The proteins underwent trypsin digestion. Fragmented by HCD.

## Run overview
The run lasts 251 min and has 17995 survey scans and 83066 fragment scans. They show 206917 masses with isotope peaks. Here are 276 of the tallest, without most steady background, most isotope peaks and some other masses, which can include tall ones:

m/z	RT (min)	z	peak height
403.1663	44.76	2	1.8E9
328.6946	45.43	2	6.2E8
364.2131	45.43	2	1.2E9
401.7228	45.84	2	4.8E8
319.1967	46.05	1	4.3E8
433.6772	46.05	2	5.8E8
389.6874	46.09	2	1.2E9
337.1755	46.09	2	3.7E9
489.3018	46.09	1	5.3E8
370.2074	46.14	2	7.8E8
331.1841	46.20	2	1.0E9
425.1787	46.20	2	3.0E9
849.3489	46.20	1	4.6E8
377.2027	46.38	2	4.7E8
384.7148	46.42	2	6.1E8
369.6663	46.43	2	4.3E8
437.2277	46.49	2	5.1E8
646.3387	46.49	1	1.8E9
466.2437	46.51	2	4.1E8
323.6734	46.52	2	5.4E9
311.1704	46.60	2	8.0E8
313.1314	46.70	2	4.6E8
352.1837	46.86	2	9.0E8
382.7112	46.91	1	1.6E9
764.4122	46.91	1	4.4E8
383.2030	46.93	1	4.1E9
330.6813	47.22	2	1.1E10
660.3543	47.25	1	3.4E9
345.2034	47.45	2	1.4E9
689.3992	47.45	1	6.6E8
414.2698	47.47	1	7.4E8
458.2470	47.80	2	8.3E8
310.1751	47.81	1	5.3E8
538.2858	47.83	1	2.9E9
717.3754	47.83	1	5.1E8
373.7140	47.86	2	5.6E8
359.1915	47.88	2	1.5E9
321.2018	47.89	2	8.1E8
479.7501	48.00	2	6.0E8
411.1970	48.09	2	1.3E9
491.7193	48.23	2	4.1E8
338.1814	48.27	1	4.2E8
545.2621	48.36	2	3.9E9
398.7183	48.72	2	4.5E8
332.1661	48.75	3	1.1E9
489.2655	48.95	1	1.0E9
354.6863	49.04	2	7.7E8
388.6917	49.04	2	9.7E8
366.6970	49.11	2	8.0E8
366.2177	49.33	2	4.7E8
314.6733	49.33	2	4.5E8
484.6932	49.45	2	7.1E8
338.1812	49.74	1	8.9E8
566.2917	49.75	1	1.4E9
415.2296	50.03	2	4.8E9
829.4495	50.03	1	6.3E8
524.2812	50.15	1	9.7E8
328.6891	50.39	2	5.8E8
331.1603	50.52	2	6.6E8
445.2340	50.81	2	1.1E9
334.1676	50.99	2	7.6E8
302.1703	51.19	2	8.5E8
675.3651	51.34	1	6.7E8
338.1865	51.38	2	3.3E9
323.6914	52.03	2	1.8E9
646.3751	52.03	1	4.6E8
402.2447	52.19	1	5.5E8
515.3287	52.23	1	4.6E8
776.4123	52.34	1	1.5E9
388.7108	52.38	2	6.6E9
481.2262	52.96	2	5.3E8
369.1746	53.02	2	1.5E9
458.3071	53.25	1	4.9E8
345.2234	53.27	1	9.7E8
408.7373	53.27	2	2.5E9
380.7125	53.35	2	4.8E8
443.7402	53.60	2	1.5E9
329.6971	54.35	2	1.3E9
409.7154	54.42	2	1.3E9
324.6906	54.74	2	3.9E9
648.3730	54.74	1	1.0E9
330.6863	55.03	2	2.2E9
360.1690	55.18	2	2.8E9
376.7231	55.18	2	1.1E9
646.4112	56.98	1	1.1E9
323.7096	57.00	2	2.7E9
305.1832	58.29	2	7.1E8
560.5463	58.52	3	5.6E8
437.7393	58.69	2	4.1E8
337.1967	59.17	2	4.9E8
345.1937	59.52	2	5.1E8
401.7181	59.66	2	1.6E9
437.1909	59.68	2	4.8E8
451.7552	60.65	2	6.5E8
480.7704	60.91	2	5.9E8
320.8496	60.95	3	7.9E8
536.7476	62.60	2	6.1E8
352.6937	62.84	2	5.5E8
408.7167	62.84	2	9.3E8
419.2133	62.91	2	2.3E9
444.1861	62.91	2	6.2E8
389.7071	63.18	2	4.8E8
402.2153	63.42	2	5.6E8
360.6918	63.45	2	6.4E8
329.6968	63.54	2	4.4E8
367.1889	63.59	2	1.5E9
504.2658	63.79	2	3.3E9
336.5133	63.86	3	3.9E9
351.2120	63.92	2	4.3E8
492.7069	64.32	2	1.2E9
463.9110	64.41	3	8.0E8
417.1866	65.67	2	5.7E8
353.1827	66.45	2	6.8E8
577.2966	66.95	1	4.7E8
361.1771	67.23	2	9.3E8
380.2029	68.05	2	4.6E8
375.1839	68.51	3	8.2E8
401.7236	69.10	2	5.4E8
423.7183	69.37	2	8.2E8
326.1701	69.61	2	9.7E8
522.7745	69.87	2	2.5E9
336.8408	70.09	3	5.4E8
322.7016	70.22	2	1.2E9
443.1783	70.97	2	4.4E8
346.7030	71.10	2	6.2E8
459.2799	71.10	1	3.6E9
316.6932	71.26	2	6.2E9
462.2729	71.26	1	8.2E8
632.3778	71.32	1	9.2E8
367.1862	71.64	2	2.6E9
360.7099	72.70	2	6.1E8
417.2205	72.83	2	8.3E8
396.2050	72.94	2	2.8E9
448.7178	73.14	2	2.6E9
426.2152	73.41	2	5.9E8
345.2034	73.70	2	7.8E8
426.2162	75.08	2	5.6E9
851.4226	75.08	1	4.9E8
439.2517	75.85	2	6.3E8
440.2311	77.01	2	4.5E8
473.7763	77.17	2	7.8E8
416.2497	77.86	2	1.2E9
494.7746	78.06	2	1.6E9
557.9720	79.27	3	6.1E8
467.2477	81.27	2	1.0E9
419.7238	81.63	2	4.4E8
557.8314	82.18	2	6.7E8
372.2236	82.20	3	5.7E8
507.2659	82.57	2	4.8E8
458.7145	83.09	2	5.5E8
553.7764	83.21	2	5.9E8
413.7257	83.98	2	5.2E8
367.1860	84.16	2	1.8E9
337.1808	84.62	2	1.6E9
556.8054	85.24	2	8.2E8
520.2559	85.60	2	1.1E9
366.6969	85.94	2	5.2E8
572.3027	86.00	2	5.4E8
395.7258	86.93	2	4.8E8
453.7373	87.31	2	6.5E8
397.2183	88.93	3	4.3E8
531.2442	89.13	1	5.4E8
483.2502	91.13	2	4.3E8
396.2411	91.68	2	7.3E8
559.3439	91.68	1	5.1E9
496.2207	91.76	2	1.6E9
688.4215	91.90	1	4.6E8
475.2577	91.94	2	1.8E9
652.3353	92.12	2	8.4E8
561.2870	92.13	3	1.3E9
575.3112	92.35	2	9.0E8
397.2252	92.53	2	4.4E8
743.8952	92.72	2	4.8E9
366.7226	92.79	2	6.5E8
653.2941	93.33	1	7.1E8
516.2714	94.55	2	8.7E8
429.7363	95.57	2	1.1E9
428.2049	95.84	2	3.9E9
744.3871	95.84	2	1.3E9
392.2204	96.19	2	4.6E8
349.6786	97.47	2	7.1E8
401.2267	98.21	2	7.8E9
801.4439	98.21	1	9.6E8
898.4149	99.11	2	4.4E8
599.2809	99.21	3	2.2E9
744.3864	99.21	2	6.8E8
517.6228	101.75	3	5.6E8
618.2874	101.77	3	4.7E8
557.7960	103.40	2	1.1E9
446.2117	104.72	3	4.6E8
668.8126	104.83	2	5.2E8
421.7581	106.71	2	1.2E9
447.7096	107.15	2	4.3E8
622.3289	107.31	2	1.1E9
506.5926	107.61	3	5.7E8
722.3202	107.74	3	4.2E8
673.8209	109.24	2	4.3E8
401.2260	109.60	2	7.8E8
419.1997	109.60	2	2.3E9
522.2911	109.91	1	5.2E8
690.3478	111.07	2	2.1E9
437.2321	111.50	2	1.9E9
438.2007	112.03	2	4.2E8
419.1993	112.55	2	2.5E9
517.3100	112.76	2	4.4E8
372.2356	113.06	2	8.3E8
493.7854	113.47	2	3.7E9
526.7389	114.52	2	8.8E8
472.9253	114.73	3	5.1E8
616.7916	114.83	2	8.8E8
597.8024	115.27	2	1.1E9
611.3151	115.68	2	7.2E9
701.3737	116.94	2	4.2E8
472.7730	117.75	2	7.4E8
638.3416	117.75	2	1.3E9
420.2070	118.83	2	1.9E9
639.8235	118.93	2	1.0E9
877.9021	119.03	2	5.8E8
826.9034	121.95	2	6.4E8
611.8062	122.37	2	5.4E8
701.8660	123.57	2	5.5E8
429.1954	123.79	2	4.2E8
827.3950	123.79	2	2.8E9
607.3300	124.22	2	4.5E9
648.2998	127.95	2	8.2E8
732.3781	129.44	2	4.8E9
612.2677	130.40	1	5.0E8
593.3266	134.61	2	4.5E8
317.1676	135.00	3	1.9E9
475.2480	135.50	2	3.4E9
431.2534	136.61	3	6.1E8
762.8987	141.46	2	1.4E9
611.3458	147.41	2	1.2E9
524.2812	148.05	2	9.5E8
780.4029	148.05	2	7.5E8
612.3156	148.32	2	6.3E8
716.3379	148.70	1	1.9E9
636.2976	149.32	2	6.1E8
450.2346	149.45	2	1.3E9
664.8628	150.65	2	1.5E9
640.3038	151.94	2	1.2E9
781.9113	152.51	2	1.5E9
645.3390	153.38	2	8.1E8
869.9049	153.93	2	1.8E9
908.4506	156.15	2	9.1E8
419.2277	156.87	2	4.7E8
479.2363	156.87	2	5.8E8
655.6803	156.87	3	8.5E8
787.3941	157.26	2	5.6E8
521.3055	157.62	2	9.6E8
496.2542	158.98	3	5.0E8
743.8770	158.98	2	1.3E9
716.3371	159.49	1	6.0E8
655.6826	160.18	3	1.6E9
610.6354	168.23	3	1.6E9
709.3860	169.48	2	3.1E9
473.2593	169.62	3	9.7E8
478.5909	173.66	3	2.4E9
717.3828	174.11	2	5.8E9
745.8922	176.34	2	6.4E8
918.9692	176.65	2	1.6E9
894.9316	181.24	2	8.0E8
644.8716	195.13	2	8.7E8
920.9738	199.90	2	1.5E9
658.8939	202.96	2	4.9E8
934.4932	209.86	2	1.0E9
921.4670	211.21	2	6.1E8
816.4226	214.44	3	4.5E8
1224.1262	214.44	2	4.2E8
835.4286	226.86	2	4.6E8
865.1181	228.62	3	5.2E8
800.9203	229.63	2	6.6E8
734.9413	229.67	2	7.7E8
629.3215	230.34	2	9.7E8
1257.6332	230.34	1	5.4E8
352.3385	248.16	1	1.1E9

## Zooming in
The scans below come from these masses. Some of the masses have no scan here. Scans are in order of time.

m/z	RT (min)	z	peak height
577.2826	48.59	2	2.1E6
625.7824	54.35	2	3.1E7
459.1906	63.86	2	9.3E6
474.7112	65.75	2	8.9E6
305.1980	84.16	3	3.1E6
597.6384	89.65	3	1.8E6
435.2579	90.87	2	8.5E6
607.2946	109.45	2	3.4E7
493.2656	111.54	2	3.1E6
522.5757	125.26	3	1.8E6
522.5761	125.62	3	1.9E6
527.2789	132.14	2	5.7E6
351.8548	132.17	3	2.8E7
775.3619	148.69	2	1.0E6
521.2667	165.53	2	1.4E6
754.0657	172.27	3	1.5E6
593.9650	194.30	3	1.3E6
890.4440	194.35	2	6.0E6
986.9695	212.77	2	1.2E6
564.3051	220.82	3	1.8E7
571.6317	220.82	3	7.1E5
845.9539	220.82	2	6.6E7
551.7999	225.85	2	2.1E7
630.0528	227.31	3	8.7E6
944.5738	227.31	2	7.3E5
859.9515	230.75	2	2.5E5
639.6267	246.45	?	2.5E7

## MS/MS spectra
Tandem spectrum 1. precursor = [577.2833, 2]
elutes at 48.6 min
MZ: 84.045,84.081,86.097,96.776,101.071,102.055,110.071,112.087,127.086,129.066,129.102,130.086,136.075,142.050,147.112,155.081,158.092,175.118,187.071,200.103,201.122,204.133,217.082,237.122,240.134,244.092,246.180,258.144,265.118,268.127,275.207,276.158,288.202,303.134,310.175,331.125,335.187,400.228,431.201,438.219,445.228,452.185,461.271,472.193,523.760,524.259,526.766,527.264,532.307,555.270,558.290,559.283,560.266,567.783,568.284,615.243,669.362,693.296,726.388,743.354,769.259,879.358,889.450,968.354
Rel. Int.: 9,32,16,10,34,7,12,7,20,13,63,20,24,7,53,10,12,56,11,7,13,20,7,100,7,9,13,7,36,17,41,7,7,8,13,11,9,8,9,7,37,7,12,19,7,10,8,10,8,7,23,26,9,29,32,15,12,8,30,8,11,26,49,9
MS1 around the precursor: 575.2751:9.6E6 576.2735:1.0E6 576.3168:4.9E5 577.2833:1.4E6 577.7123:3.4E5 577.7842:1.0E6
Annotated peaks: Imm-K-NH3 = 84.08, Imm-H = 110.07, y1-H2O+ = 129.10, y1-NH3+ = 130.09, Imm-Y = 136.08, y1+ = 147.11, internal AD = 187.07, a2+ = 237.12, y5-NH3++ = 258.14, b2+ = 265.12, y2+ = 275.21, y6++ = 335.19, y8++ = 445.23, y4+ = 461.27, y5+ = 532.31, parent-H2O++ = 568.28, y6+ = 669.36, b6+ = 693.30, y7+ = 726.39, b8+ = 879.36, y8+ = 889.45
Candidate: TYYGHAADKK
Certainty: confident

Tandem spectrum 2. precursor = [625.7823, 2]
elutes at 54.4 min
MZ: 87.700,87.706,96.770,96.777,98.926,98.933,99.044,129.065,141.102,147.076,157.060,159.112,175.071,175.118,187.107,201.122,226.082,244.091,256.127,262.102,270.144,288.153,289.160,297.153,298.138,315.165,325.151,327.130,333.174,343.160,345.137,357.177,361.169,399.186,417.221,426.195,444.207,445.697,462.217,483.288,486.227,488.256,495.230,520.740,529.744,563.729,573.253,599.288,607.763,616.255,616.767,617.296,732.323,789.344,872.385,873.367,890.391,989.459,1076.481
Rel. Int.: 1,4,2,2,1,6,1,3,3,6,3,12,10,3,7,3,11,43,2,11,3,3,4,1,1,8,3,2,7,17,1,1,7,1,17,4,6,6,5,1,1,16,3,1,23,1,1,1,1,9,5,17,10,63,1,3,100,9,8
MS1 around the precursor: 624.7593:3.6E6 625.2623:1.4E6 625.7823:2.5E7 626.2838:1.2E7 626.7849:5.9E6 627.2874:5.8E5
Annotated peaks: none
Candidate: not identified

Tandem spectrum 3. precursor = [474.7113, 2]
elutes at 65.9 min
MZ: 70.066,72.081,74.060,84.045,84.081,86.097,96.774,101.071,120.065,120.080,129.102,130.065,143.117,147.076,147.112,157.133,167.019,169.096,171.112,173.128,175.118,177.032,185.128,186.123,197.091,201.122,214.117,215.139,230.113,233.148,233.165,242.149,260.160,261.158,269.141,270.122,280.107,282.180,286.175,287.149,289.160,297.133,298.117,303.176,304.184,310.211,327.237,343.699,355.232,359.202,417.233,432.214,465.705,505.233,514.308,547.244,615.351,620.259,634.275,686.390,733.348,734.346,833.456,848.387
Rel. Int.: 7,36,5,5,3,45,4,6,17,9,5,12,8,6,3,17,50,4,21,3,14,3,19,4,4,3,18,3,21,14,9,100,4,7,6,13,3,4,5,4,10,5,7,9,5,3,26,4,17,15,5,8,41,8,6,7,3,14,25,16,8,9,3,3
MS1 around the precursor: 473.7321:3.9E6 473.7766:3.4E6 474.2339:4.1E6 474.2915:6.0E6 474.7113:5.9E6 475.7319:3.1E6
Annotated peaks: Imm-E-H2O = 84.05, a1+ = 101.07, y1+ = 175.12, a2+ = 287.15, y2+ = 289.16, b2-H2O+ = 297.13, b2-NH3+ = 298.12, parent-H2O++ = 465.71, y4+ = 505.23, y5+ = 634.28
Candidate: QWESENR
Certainty: probable

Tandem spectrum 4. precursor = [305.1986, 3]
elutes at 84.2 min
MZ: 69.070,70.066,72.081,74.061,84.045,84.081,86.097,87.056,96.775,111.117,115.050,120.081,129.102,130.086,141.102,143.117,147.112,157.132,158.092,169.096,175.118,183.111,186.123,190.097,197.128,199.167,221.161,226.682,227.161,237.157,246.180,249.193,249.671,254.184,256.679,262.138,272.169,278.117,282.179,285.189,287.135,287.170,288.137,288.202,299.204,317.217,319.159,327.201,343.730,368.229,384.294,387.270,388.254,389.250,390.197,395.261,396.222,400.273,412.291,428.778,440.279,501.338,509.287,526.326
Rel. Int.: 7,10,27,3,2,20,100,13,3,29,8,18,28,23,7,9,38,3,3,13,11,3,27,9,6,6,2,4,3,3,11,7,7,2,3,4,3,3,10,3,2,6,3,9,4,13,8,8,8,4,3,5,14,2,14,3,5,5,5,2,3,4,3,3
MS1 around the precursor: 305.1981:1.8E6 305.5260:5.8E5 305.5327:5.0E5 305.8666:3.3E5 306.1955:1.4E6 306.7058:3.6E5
Annotated peaks: Imm-V = 72.08, y1++ = 74.06, Imm-K-NH3 = 84.08, Imm-L/I = 86.10, a2+ = 87.06, b2+ = 115.05, y1-H2O+ = 129.10, y1-NH3+ = 130.09, y1+ = 147.11, y2+ = 246.18, y3-H2O+ = 299.20, y3+ = 317.22, y6++ = 343.73, y4+ = 388.25, b4-NH3+ = 396.22, y7++ = 400.27, internal LK[+57.0215]I = 412.29, y8++ = 428.78, y5+ = 501.34
Candidate: GGLK[+57.0215]IAAVK
Certainty: probable

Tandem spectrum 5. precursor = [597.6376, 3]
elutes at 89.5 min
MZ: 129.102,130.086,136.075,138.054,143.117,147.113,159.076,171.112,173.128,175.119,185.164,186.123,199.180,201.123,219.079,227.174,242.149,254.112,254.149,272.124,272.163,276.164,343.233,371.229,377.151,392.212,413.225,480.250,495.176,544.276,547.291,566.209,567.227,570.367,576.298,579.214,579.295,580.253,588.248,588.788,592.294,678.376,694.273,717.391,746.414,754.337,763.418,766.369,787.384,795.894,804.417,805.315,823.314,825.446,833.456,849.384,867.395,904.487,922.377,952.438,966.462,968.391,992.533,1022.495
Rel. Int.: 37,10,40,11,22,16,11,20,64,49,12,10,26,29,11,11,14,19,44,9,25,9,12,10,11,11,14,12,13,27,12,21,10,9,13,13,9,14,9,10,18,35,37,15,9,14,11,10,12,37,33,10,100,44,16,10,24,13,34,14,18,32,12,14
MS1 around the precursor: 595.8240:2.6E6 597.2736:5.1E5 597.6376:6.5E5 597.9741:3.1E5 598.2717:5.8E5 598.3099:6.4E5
Annotated peaks: y1-H2O+ = 129.10, y1-NH3+ = 130.09, y1+ = 147.11, a2+ = 173.13, b2+ = 201.12, y4+ = 392.21, y7++ = 413.23, y6+ = 678.38, y14-NH3++ = 787.38, y14++ = 795.89, y7+ = 825.45, b8-H2O+ = 849.38, b8+ = 867.40, b9+ = 966.46
Candidate: TVDNHVSNVFTK[+57.0215]TGSK
Certainty: possible

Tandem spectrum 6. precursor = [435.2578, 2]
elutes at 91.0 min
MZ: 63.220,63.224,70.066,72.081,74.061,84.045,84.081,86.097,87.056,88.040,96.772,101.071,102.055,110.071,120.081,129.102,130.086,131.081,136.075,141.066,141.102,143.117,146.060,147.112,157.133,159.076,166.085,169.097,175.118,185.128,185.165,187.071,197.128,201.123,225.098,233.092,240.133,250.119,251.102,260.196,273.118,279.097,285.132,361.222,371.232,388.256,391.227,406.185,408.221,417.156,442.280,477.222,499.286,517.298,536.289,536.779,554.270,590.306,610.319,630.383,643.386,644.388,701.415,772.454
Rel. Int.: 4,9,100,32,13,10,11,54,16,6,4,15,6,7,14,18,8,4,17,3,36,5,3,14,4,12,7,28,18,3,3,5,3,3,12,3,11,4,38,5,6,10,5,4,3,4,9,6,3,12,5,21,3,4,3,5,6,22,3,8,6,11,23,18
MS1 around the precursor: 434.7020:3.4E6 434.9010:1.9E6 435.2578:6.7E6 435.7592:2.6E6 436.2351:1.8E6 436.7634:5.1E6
Annotated peaks: Imm-P = 70.07, Imm-E-H2O = 84.05, Imm-K-NH3 = 84.08, Imm-L/I = 86.10, Imm-Q = 101.07, Imm-E = 102.06, y1-H2O+ = 129.10, y1-NH3+ = 130.09, a2+ = 141.10, y1+ = 147.11, internal AI-CO = 157.13, b2+ = 169.10, internal AI = 185.13, b3+ = 240.13, y2+ = 260.20, y3-NH3+ = 371.23, y3+ = 388.26, y4-H2O+ = 499.29, y4+ = 517.30, b6+ = 610.32, y5+ = 630.38, y6+ = 701.42, y7+ = 772.45
Candidate: PAAIEQLK
Certainty: confident

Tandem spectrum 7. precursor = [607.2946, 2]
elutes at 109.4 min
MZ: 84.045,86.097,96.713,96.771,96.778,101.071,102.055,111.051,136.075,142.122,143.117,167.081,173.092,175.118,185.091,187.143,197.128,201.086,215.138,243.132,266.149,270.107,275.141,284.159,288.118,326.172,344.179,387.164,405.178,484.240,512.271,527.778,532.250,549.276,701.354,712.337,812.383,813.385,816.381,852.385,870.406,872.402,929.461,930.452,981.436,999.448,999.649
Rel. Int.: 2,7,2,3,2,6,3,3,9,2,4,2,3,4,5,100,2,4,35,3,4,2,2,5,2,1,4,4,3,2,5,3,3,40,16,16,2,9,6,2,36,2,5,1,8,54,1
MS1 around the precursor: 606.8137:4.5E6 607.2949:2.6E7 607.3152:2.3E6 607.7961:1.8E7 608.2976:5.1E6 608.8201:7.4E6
Annotated peaks: Imm-E-H2O = 84.05, Imm-L/I = 86.10, Imm-E = 102.06, Imm-Y = 136.08, y1+ = 175.12, a2+ = 187.14, b2-H2O+ = 197.13, b2+ = 215.14, internal LE = 243.13, internal EGT-H2O = 270.11, internal EGT = 288.12, b3-H2O+ = 326.17, b3+ = 344.18, b5-H2O+ = 484.24, y4-NH3+ = 532.25, y4+ = 549.28, y5+ = 712.34, y6+ = 813.39, y7+ = 870.41, y8-H2O+ = 981.44, y8+ = 999.45
Candidate: TLEGTYPNYR
Certainty: confident

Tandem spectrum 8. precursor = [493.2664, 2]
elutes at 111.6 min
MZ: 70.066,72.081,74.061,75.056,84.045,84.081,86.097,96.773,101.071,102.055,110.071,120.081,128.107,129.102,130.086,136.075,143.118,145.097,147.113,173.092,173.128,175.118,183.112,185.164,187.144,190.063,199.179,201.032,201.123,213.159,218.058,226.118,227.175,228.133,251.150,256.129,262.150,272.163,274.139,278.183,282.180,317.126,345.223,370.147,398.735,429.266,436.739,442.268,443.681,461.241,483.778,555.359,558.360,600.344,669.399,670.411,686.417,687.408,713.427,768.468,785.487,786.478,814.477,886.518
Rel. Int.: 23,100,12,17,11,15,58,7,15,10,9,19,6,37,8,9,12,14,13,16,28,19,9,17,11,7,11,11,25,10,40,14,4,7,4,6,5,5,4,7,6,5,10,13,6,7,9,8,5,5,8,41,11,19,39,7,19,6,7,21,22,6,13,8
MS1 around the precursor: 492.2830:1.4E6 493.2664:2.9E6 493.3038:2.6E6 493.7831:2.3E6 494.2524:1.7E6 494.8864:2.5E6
Annotated peaks: Imm-P = 70.07, Imm-V = 72.08, Imm-L/I = 86.10, y1+ = 175.12, a2+ = 190.06, b2+ = 218.06, y5++ = 278.18, b3+ = 317.13, y3+ = 345.22, y5+ = 555.36, y6+ = 669.40, y7+ = 768.47
Candidate: GC[+57.0215]VNPIGIR
Certainty: confident

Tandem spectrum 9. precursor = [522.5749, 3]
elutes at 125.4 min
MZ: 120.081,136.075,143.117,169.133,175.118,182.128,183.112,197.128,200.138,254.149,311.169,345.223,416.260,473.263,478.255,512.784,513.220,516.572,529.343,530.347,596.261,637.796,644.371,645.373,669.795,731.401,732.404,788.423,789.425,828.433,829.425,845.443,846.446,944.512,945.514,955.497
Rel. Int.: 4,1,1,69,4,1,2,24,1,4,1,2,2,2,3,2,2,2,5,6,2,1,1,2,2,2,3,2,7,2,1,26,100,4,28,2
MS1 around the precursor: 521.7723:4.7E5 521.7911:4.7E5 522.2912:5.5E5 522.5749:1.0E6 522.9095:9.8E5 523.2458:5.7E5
Annotated peaks: Imm-F = 120.08, y1+ = 175.12, a2+ = 200.14, parent-H2O+++ = 516.57, y10++ = 596.26, y11-CH4SO++ = 637.80, y11++ = 669.80
Candidate: QVFGN[+0.9840]AHVM[+15.9949]NFER
Certainty: unlikely
Other possibilities: QVFGNAHVM[+15.9949]N[+0.9840]FER (unlikely)
Same sequence; the site is what is uncertain.

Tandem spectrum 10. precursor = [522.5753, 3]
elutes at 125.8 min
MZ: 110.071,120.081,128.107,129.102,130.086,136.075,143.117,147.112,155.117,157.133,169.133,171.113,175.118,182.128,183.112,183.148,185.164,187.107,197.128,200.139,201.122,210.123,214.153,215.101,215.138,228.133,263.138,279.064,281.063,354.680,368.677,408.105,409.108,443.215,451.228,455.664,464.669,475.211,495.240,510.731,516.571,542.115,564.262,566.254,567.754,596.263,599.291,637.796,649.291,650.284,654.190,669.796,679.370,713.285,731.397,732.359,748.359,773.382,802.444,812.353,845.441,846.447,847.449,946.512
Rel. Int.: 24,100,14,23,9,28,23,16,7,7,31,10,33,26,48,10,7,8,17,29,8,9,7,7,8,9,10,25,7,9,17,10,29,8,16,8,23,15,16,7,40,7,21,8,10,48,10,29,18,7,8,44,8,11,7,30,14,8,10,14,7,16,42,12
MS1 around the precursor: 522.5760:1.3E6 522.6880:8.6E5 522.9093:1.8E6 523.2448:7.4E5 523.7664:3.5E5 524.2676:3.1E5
Annotated peaks: Imm-H = 110.07, Imm-F = 120.08, y1+ = 175.12, a2+ = 200.14, b2-H2O+ = 210.12, b2+ = 228.13, b7-H2O++ = 368.68, y7-CH4SO++ = 443.22, y3+ = 451.23, y7++ = 475.21, y8++ = 510.73, parent-H2O+++ = 516.57, y10-CH4SO++ = 564.26, y4+ = 566.25, y9++ = 567.75, y10++ = 596.26, b6-H2O+ = 599.29, y11-CH4SO++ = 637.80, y5-CH4SO+ = 649.29, y11++ = 669.80, y5+ = 713.29, y6-CH4SO+ = 748.36, y6+ = 812.35
Candidate: QVFGNAHVM[+15.9949]N[+0.9840]FER
Certainty: confident

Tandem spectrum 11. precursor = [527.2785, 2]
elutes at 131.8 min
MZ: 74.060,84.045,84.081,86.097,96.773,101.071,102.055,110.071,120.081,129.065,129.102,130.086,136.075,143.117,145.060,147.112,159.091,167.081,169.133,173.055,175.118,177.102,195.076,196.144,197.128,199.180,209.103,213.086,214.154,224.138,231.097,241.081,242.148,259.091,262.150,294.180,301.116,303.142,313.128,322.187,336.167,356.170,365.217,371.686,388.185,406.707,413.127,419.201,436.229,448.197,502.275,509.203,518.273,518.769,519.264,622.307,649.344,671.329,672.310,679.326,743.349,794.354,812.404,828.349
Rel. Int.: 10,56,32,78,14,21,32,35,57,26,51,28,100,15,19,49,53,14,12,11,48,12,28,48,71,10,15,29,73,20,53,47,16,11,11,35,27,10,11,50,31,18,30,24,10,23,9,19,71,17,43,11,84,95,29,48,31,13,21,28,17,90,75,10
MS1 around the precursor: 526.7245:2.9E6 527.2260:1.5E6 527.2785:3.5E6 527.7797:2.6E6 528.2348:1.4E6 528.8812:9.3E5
Annotated peaks: Imm-Q-NH3 = 84.05, Imm-K-NH3 = 84.08, Imm-L/I = 86.10, a1+ = 101.07, Imm-H = 110.07, Imm-F = 120.08, y1-H2O+ = 129.10, y1-NH3+ = 130.09, Imm-Y = 136.08, y1+ = 147.11, internal HA = 209.10, a2+ = 214.15, b2-H2O+ = 224.14, b2+ = 242.15, y2+ = 294.18, b5-H2O++ = 336.17, internal FHA = 356.17, y3+ = 365.22, b6-H2O++ = 371.69, b3-NH3+ = 388.19, y6++ = 406.71, internal YFH = 448.20, y4+ = 502.28, parent-H2O++ = 518.27, parent-NH3++ = 518.77, y5+ = 649.34, b5-H2O+ = 671.33, b5-NH3+ = 672.31, b6-NH3+ = 743.35, y6+ = 812.40
Candidate: QIYFHAFK
Certainty: confident

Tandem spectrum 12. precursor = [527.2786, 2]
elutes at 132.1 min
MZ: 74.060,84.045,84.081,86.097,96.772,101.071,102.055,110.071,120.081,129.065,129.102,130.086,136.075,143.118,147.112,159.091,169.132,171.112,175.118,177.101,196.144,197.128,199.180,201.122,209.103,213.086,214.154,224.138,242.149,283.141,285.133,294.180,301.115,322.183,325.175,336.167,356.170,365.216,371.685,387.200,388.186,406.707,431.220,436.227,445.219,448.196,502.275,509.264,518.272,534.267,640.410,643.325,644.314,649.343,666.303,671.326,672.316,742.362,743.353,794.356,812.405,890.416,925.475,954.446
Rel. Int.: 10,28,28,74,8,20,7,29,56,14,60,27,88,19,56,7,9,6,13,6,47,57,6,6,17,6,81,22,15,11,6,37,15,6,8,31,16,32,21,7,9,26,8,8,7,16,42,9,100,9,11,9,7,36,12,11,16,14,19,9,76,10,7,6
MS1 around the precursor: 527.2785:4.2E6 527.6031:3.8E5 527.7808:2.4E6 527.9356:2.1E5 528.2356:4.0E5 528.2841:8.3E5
Same precursor as scan 11 and at about the same time. Shared peaks include that scan's b2+, y1+, y2+, y3+, y4+, y5+, y6+ and y6++.
Annotated peaks: Imm-Q-NH3 = 84.05, Imm-K-NH3 = 84.08, Imm-L/I = 86.10, a1+ = 101.07, Imm-H = 110.07, Imm-F = 120.08, y1-H2O+ = 129.10, y1-NH3+ = 130.09, Imm-Y = 136.08, y1+ = 147.11, internal HA = 209.10, a2+ = 214.15, b2-H2O+ = 224.14, b2+ = 242.15, internal FH = 285.13, y2+ = 294.18, y5++ = 325.18, b5-H2O++ = 336.17, internal FHA = 356.17, y3+ = 365.22, b6-H2O++ = 371.69, b3-H2O+ = 387.20, b3-NH3+ = 388.19, y6++ = 406.71, b7-H2O++ = 445.22, internal YFH = 448.20, y4+ = 502.28, parent-H2O++ = 518.27, b4-H2O+ = 534.27, y5+ = 649.34, b5-H2O+ = 671.33, b5-NH3+ = 672.32, b6-H2O+ = 742.36, b6-NH3+ = 743.35, y6+ = 812.41, b7-NH3+ = 890.42
Candidate: QIYFHAFK
Certainty: confident

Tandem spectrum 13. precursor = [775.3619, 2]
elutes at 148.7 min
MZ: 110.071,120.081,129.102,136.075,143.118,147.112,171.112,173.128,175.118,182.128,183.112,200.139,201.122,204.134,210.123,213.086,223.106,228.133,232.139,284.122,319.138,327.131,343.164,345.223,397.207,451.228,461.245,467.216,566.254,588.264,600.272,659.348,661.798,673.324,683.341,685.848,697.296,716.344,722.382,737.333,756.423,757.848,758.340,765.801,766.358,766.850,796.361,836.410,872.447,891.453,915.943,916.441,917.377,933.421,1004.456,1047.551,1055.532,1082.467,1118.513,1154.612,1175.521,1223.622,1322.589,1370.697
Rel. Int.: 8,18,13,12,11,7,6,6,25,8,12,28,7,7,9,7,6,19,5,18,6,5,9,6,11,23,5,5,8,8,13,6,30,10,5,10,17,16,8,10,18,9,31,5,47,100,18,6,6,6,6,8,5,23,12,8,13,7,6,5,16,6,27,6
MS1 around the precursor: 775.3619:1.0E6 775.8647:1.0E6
Compared with scan 10, this peptide measures about 15.99 Da lighter. The peaks in common include scan 10's b2+, y1+, y3+ and y4+. Shifted by that mass, divided by the ion's charge: scan 10's y5+ to 697.30, y6+ to 796.36, y7++ to 467.22, y10++ to 588.26, y11++ to 661.80.
Annotated peaks: Imm-H = 110.07, Imm-F = 120.08, y1+ = 175.12, a2+ = 200.14, b2-H2O+ = 210.12, b2+ = 228.13, internal FGN = 319.14, y3+ = 451.23, y7++ = 467.22, y4+ = 566.25, y10++ = 588.26, b6-NH3+ = 600.27, y11++ = 661.80, y5+ = 697.30, b7-NH3+ = 737.33, parent-H2O++ = 766.36, parent-NH3++ = 766.85, y6+ = 796.36, b8-NH3+ = 836.41, y7+ = 933.42, y8+ = 1004.46, b10-NH3+ = 1082.47, y10+ = 1175.52, y11+ = 1322.59
Candidate: QVFGNAHVMN[+0.9840]FER
Certainty: confident

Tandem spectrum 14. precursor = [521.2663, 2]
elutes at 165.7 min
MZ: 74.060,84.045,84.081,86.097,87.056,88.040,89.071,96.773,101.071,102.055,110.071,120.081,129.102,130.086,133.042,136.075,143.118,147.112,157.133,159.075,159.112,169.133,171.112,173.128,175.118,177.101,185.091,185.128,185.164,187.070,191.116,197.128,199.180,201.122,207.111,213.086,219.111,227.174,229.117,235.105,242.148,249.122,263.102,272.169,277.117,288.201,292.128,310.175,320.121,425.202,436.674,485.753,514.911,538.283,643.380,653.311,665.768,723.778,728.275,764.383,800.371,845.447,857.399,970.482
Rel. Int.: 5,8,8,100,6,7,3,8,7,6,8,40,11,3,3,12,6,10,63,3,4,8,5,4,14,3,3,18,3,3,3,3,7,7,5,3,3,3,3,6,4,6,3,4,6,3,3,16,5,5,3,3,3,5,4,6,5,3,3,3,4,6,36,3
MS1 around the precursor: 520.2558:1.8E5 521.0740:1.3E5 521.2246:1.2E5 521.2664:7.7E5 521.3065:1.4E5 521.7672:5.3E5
Annotated peaks: Imm-K-NH3 = 84.08, Imm-L/I = 86.10, Imm-D = 88.04, Imm-F = 120.08, y1-H2O+ = 129.10, y1-NH3+ = 130.09, Imm-Y = 136.08, internal LG-CO = 143.12, y1+ = 147.11, a2+ = 157.13, internal LG = 171.11, b2+ = 185.13, internal DI-CO = 201.12, internal DI = 229.12, internal FD-CO = 235.11, b3+ = 242.15, internal FD = 263.10, y2+ = 310.18, internal GFD = 320.12, y3+ = 425.20, y4+ = 538.28, y5+ = 653.31, y6+ = 800.37, y7+ = 857.40, y8+ = 970.48
Candidate: ALGFDIDYK
Certainty: confident

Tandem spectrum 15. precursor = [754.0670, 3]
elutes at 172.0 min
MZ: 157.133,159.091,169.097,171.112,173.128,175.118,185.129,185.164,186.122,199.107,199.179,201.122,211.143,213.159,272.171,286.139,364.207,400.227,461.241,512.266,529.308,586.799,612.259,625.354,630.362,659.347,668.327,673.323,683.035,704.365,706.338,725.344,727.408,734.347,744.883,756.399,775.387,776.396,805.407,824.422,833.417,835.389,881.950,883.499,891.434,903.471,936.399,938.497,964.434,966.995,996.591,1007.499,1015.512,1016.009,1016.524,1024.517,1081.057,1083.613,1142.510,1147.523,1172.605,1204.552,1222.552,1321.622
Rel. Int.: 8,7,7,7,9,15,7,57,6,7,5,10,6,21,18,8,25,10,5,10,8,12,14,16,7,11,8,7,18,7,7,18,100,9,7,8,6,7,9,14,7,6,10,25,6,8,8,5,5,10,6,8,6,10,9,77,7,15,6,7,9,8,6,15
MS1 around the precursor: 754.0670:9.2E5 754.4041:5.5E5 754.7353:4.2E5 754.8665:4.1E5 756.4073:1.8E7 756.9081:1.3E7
Annotated peaks: internal GL = 171.11, internal SL-CO = 173.13, y1+ = 175.12, a2+ = 185.16, internal PT = 199.11, internal SL = 201.12, b2+ = 213.16, internal GLD = 286.14, y7++ = 364.21, y5+ = 529.31, y6+ = 630.36, y7+ = 727.41, y9+ = 883.50, y10+ = 996.59, y19-H2O++ = 1015.51, y19-NH3++ = 1016.01, y19++ = 1024.52, y20++ = 1081.06, y11+ = 1083.61
Candidate: VLNGLDDTYK[+58.0055]SLGVPTGPTVR
Certainty: unlikely

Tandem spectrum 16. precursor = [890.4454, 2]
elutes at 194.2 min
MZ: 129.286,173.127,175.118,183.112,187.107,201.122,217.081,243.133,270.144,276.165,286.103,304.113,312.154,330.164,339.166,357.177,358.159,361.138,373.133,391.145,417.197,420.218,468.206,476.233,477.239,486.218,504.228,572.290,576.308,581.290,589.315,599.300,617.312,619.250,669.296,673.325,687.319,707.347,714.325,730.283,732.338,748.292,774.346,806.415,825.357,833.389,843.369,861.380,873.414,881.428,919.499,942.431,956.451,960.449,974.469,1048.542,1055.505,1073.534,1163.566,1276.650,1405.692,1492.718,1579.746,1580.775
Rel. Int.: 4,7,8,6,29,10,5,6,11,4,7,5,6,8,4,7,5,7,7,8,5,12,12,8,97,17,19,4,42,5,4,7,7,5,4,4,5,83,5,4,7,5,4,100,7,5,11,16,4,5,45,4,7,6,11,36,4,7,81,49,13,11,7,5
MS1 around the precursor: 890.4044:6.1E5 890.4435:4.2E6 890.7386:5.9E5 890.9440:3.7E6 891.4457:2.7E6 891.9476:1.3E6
Annotated peaks: a2+ = 173.13, y1+ = 175.12, b2-H2O+ = 183.11, b2+ = 201.12, internal SE = 217.08, internal EL = 243.13, b3-H2O+ = 270.14, y2+ = 276.17, internal SSE-H2O = 286.10, internal SSE = 304.11, internal SEL-H2O = 312.15, internal SEL = 330.16, b4-H2O+ = 357.18, internal ELD = 358.16, internal SSSE = 391.15, internal SSEL = 417.20, y4+ = 420.22, a5+ = 476.23, y5+ = 477.24, b5-H2O+ = 486.22, b5+ = 504.23, y6+ = 576.31, a6+ = 589.32, b6-H2O+ = 599.30, b6+ = 617.31, y7+ = 707.35, b7-H2O+ = 714.33, b7+ = 732.34, y8+ = 806.42, a8+ = 833.39, b8-H2O+ = 843.37, b8+ = 861.38, parent-H2O++ = 881.43, y9+ = 919.50, b9-H2O+ = 956.45, b9+ = 974.47, y10+ = 1048.54, b10+ = 1073.53, y11+ = 1163.57, y12+ = 1276.65, y13+ = 1405.69, y14+ = 1492.72, y15+ = 1579.75
Candidate: LSSSELDEIVMVGGSTR
Certainty: confident

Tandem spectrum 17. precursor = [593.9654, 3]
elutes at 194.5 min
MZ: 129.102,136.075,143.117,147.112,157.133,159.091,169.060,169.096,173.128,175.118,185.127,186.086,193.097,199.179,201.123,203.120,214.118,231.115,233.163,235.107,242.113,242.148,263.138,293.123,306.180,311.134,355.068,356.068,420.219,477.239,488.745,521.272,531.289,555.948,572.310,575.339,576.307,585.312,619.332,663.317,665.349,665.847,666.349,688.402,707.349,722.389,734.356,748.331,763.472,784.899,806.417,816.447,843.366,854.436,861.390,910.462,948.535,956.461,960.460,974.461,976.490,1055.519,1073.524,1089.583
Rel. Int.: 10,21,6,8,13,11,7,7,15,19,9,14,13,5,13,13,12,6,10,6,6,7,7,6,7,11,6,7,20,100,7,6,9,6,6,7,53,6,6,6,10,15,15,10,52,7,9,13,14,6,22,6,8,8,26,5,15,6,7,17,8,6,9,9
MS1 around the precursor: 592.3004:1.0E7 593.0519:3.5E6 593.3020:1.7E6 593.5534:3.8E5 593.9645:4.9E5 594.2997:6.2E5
The same neutral mass as scan 16, in a different charge state and at about the same time. Shared peaks include scan 16's b9+, b10+, y1+, y4+, y5+, y6+, y7+ and y8+.
Annotated peaks: a2+ = 173.13, y1+ = 175.12, b2+ = 201.12, internal VM-CO = 203.12, internal VGG = 214.12, internal VM = 231.12, y4+ = 420.22, y5+ = 477.24, y6+ = 576.31, y7+ = 707.35, y8+ = 806.42, b8-H2O+ = 843.37, b9-H2O+ = 956.46, b9+ = 974.46, b10-H2O+ = 1055.52, b10+ = 1073.52
Candidate: LSSSELDEIVMVGGSTR
Certainty: confident

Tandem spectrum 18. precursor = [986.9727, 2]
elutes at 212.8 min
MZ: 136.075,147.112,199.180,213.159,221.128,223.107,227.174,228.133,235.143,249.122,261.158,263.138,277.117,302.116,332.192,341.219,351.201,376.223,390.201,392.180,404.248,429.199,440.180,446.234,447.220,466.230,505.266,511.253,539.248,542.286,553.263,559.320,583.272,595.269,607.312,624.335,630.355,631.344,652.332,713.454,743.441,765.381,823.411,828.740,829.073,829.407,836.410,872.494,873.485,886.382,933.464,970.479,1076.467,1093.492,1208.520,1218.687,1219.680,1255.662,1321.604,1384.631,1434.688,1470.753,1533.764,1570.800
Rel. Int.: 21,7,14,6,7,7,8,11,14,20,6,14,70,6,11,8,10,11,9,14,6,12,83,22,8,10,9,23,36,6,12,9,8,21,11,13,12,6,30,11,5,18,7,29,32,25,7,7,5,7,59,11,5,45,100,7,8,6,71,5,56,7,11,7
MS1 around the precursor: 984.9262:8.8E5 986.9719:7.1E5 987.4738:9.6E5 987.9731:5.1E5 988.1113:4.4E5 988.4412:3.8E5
Annotated peaks: none
Candidate: not identified

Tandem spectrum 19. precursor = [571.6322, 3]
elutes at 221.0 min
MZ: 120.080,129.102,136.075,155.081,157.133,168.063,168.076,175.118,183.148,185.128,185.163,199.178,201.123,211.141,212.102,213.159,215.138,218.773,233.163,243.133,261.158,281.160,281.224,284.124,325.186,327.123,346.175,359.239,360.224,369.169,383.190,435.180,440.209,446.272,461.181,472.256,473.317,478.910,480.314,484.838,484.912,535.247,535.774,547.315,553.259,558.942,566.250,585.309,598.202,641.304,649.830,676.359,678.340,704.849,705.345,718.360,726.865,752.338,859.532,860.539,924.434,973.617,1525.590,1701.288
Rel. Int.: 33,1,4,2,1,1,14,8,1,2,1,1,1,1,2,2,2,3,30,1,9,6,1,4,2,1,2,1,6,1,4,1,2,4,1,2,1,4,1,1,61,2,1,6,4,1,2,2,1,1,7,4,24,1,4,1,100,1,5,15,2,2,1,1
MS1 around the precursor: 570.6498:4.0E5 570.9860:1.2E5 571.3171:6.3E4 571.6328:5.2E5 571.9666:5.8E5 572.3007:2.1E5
Annotated peaks: none
Candidate: unknown

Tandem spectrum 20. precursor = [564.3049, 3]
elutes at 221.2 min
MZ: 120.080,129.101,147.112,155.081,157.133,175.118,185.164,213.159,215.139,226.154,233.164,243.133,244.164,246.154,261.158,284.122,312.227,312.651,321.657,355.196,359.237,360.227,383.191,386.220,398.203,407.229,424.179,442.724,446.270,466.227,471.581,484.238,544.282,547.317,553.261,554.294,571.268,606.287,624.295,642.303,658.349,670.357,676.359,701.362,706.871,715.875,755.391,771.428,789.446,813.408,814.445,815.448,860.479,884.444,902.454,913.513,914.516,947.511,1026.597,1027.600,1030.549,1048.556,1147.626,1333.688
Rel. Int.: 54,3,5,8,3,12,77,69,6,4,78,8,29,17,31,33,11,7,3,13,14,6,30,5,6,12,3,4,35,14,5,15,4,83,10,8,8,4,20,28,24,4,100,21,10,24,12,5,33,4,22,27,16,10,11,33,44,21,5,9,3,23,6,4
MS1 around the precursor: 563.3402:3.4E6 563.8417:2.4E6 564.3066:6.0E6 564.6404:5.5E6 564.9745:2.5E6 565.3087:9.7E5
Annotated peaks: Imm-F = 120.08, internal PG = 155.08, y1+ = 175.12, internal IE-CO = 215.14, a2+ = 233.16, internal IE = 243.13, y2+ = 246.15, b2+ = 261.16, internal PGE = 284.12, y3+ = 359.24, internal PGEV = 383.19, y7-H2O++ = 386.22, y4+ = 446.27, internal PGEVT = 484.24, y5+ = 547.32, internal PGEVTS = 571.27, y6-H2O+ = 658.35, y6+ = 676.36, y14-H2O++ = 706.87, y14++ = 715.88, y7-H2O+ = 771.43, y7+ = 789.45, b8-H2O+ = 813.41, y8+ = 860.48, b9-H2O+ = 884.44, b9+ = 902.45, y9+ = 947.51, y10-H2O+ = 1030.55, y10+ = 1048.56, y11+ = 1147.63, y13+ = 1333.69
Candidate: FLPGEVTSAIETSLAR
Certainty: confident

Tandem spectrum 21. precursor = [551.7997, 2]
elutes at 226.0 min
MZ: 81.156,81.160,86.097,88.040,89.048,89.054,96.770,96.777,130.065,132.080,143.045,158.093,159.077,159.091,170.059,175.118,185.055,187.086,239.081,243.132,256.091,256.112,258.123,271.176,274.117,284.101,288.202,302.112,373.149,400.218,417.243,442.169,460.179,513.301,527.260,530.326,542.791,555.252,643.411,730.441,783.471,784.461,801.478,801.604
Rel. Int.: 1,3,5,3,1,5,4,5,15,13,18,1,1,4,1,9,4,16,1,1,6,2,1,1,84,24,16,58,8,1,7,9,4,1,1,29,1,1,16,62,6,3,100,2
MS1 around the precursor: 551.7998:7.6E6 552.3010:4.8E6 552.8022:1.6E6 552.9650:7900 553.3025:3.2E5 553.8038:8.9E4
Annotated peaks: Imm-L/I = 86.10, Imm-D = 88.04, y1-NH3+ = 158.09, internal AS = 159.08, Imm-W = 159.09, y1+ = 175.12, internal LE = 243.13, y2-NH3+ = 271.18, a2+ = 274.12, b2-H2O+ = 284.10, y2+ = 288.20, b2+ = 302.11, b3+ = 373.15, b4-H2O+ = 442.17, b4+ = 460.18, y4-NH3+ = 513.30, y4+ = 530.33, parent-H2O++ = 542.79, b5-H2O+ = 555.25, y5+ = 643.41, y6+ = 730.44, y7-H2O+ = 783.47, y7+ = 801.48
Candidate: WDASLELLR
Certainty: probable
Other possibilities: WDASLLELR (unlikely)
The peaks leave doubt about the order of one residue pair.

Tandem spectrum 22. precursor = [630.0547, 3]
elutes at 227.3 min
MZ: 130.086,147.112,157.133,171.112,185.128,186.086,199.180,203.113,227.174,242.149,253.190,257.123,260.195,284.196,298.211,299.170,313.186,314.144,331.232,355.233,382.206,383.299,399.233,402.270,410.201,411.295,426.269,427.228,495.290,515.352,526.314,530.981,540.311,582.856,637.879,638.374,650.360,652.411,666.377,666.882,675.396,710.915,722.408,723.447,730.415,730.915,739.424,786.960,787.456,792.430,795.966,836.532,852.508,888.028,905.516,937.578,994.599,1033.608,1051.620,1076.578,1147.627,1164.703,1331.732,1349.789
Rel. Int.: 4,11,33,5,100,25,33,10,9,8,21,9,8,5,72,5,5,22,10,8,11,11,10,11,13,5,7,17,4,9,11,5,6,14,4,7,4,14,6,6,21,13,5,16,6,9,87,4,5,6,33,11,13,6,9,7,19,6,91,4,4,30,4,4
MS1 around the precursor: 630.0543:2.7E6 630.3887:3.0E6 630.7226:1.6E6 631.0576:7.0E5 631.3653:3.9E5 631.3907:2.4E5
Annotated peaks: y1-NH3+ = 130.09, y1+ = 147.11, a2+ = 157.13, internal IG = 171.11, b2+ = 185.13, internal GQ = 186.09, internal LI-CO = 199.18, internal LI = 227.17, internal QI = 242.15, internal AGQ = 257.12, y2+ = 260.20, internal LIG = 284.20, b3+ = 298.21, internal GQI = 299.17, internal GAGQ = 314.14, y3+ = 331.23, internal ALIG = 355.23, a4+ = 383.30, y4+ = 402.27, b4+ = 411.30, y5+ = 515.35, y11++ = 526.31, y17+++ = 530.98, y12++ = 582.86, y13-H2O++ = 637.88, y13-NH3++ = 638.37, y6+ = 652.41, y14-NH3++ = 666.88, y14++ = 675.40, y15++ = 710.92, y7+ = 723.45, y16-H2O++ = 730.42, y16-NH3++ = 730.92, y16++ = 739.42, y17-H2O++ = 786.96, y17-NH3++ = 787.46, y17++ = 795.97, y8+ = 836.53, y18++ = 852.51, y19++ = 888.03, y9+ = 937.58, y10+ = 994.60, y11-H2O+ = 1033.61, y11+ = 1051.62, y12+ = 1164.70, y14+ = 1349.79
Candidate: IALIGAGQIGGTLAHLAAIK
Certainty: probable

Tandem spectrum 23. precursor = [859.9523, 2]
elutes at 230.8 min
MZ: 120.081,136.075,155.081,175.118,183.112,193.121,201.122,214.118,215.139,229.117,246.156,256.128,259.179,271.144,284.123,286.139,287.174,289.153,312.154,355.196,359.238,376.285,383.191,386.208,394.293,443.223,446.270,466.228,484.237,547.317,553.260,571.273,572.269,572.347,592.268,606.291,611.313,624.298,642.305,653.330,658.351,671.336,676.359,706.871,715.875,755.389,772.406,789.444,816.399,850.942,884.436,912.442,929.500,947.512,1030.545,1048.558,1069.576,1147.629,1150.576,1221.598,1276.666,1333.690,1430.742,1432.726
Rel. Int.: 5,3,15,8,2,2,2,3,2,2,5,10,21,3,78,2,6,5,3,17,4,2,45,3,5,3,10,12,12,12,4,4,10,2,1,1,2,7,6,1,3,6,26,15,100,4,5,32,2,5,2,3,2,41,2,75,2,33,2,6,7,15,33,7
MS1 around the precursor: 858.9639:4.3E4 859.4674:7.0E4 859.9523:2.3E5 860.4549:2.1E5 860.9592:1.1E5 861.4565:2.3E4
Against scan 20, this peptide measures about 28.00 Da heavier. The peaks in common include that scan's y5+, y6+, y7+, y9+, y10+, y11+, y13+ and y14++. Moved by the same mass: scan 20's b2+ to 289.15.
Annotated peaks: Imm-F = 120.08, internal PG = 155.08, y1+ = 175.12, internal VT-H2O = 183.11, internal VT = 201.12, internal EV = 229.12, y2+ = 246.16, b2-H2O+ = 271.14, internal PGE = 284.12, internal GEV = 286.14, b2+ = 289.15, y3+ = 359.24, internal PGEV = 383.19, b3+ = 386.21, b4+ = 443.22, y4+ = 446.27, internal PGEVT = 484.24, y5+ = 547.32, internal PGEVTS = 571.27, b5+ = 572.27, b6-H2O+ = 653.33, y6-H2O+ = 658.35, b6+ = 671.34, y6+ = 676.36, y14-H2O++ = 706.87, y14++ = 715.88, y7+ = 789.44, parent-H2O++ = 850.94, b9-H2O+ = 912.44, y9-H2O+ = 929.50, y9+ = 947.51, y10-H2O+ = 1030.55, y10+ = 1048.56, y11+ = 1147.63, y12+ = 1276.67, y13+ = 1333.69, y14+ = 1430.74
Candidate: [+27.9949]-FLPGEVTSAIETSLAR
Certainty: likely

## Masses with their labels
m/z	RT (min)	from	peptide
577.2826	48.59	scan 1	TYYGHAADKK
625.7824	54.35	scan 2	not assigned
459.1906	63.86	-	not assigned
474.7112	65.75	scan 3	QWESENR
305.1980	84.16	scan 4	GGLK[+57.0215]IAAVK
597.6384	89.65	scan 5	TVDNHVSNVFTK[+57.0215]TGSK (only a guess)
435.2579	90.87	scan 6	PAAIEQLK
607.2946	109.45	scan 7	TLEGTYPNYR
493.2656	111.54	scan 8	GC[+57.0215]VNPIGIR
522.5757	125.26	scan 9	QVFGN[+0.9840]AHVM[+15.9949]NFER (only a guess)
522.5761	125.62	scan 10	QVFGNAHVM[+15.9949]N[+0.9840]FER
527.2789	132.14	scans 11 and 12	QIYFHAFK
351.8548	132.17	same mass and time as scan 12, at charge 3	QIYFHAFK
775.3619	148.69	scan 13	QVFGNAHVMN[+0.9840]FER
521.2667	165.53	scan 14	ALGFDIDYK
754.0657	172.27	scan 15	VLNGLDDTYK[+58.0055]SLGVPTGPTVR (only a guess)
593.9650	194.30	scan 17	LSSSELDEIVMVGGSTR
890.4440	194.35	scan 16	LSSSELDEIVMVGGSTR
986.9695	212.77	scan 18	not assigned
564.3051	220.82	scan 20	FLPGEVTSAIETSLAR
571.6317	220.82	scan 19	not assigned
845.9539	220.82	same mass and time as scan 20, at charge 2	FLPGEVTSAIETSLAR
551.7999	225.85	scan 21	WDASLELLR
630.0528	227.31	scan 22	IALIGAGQIGGTLAHLAAIK
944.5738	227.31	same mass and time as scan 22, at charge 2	IALIGAGQIGGTLAHLAAIK
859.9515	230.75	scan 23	[+27.9949]-FLPGEVTSAIETSLAR (uncertain)
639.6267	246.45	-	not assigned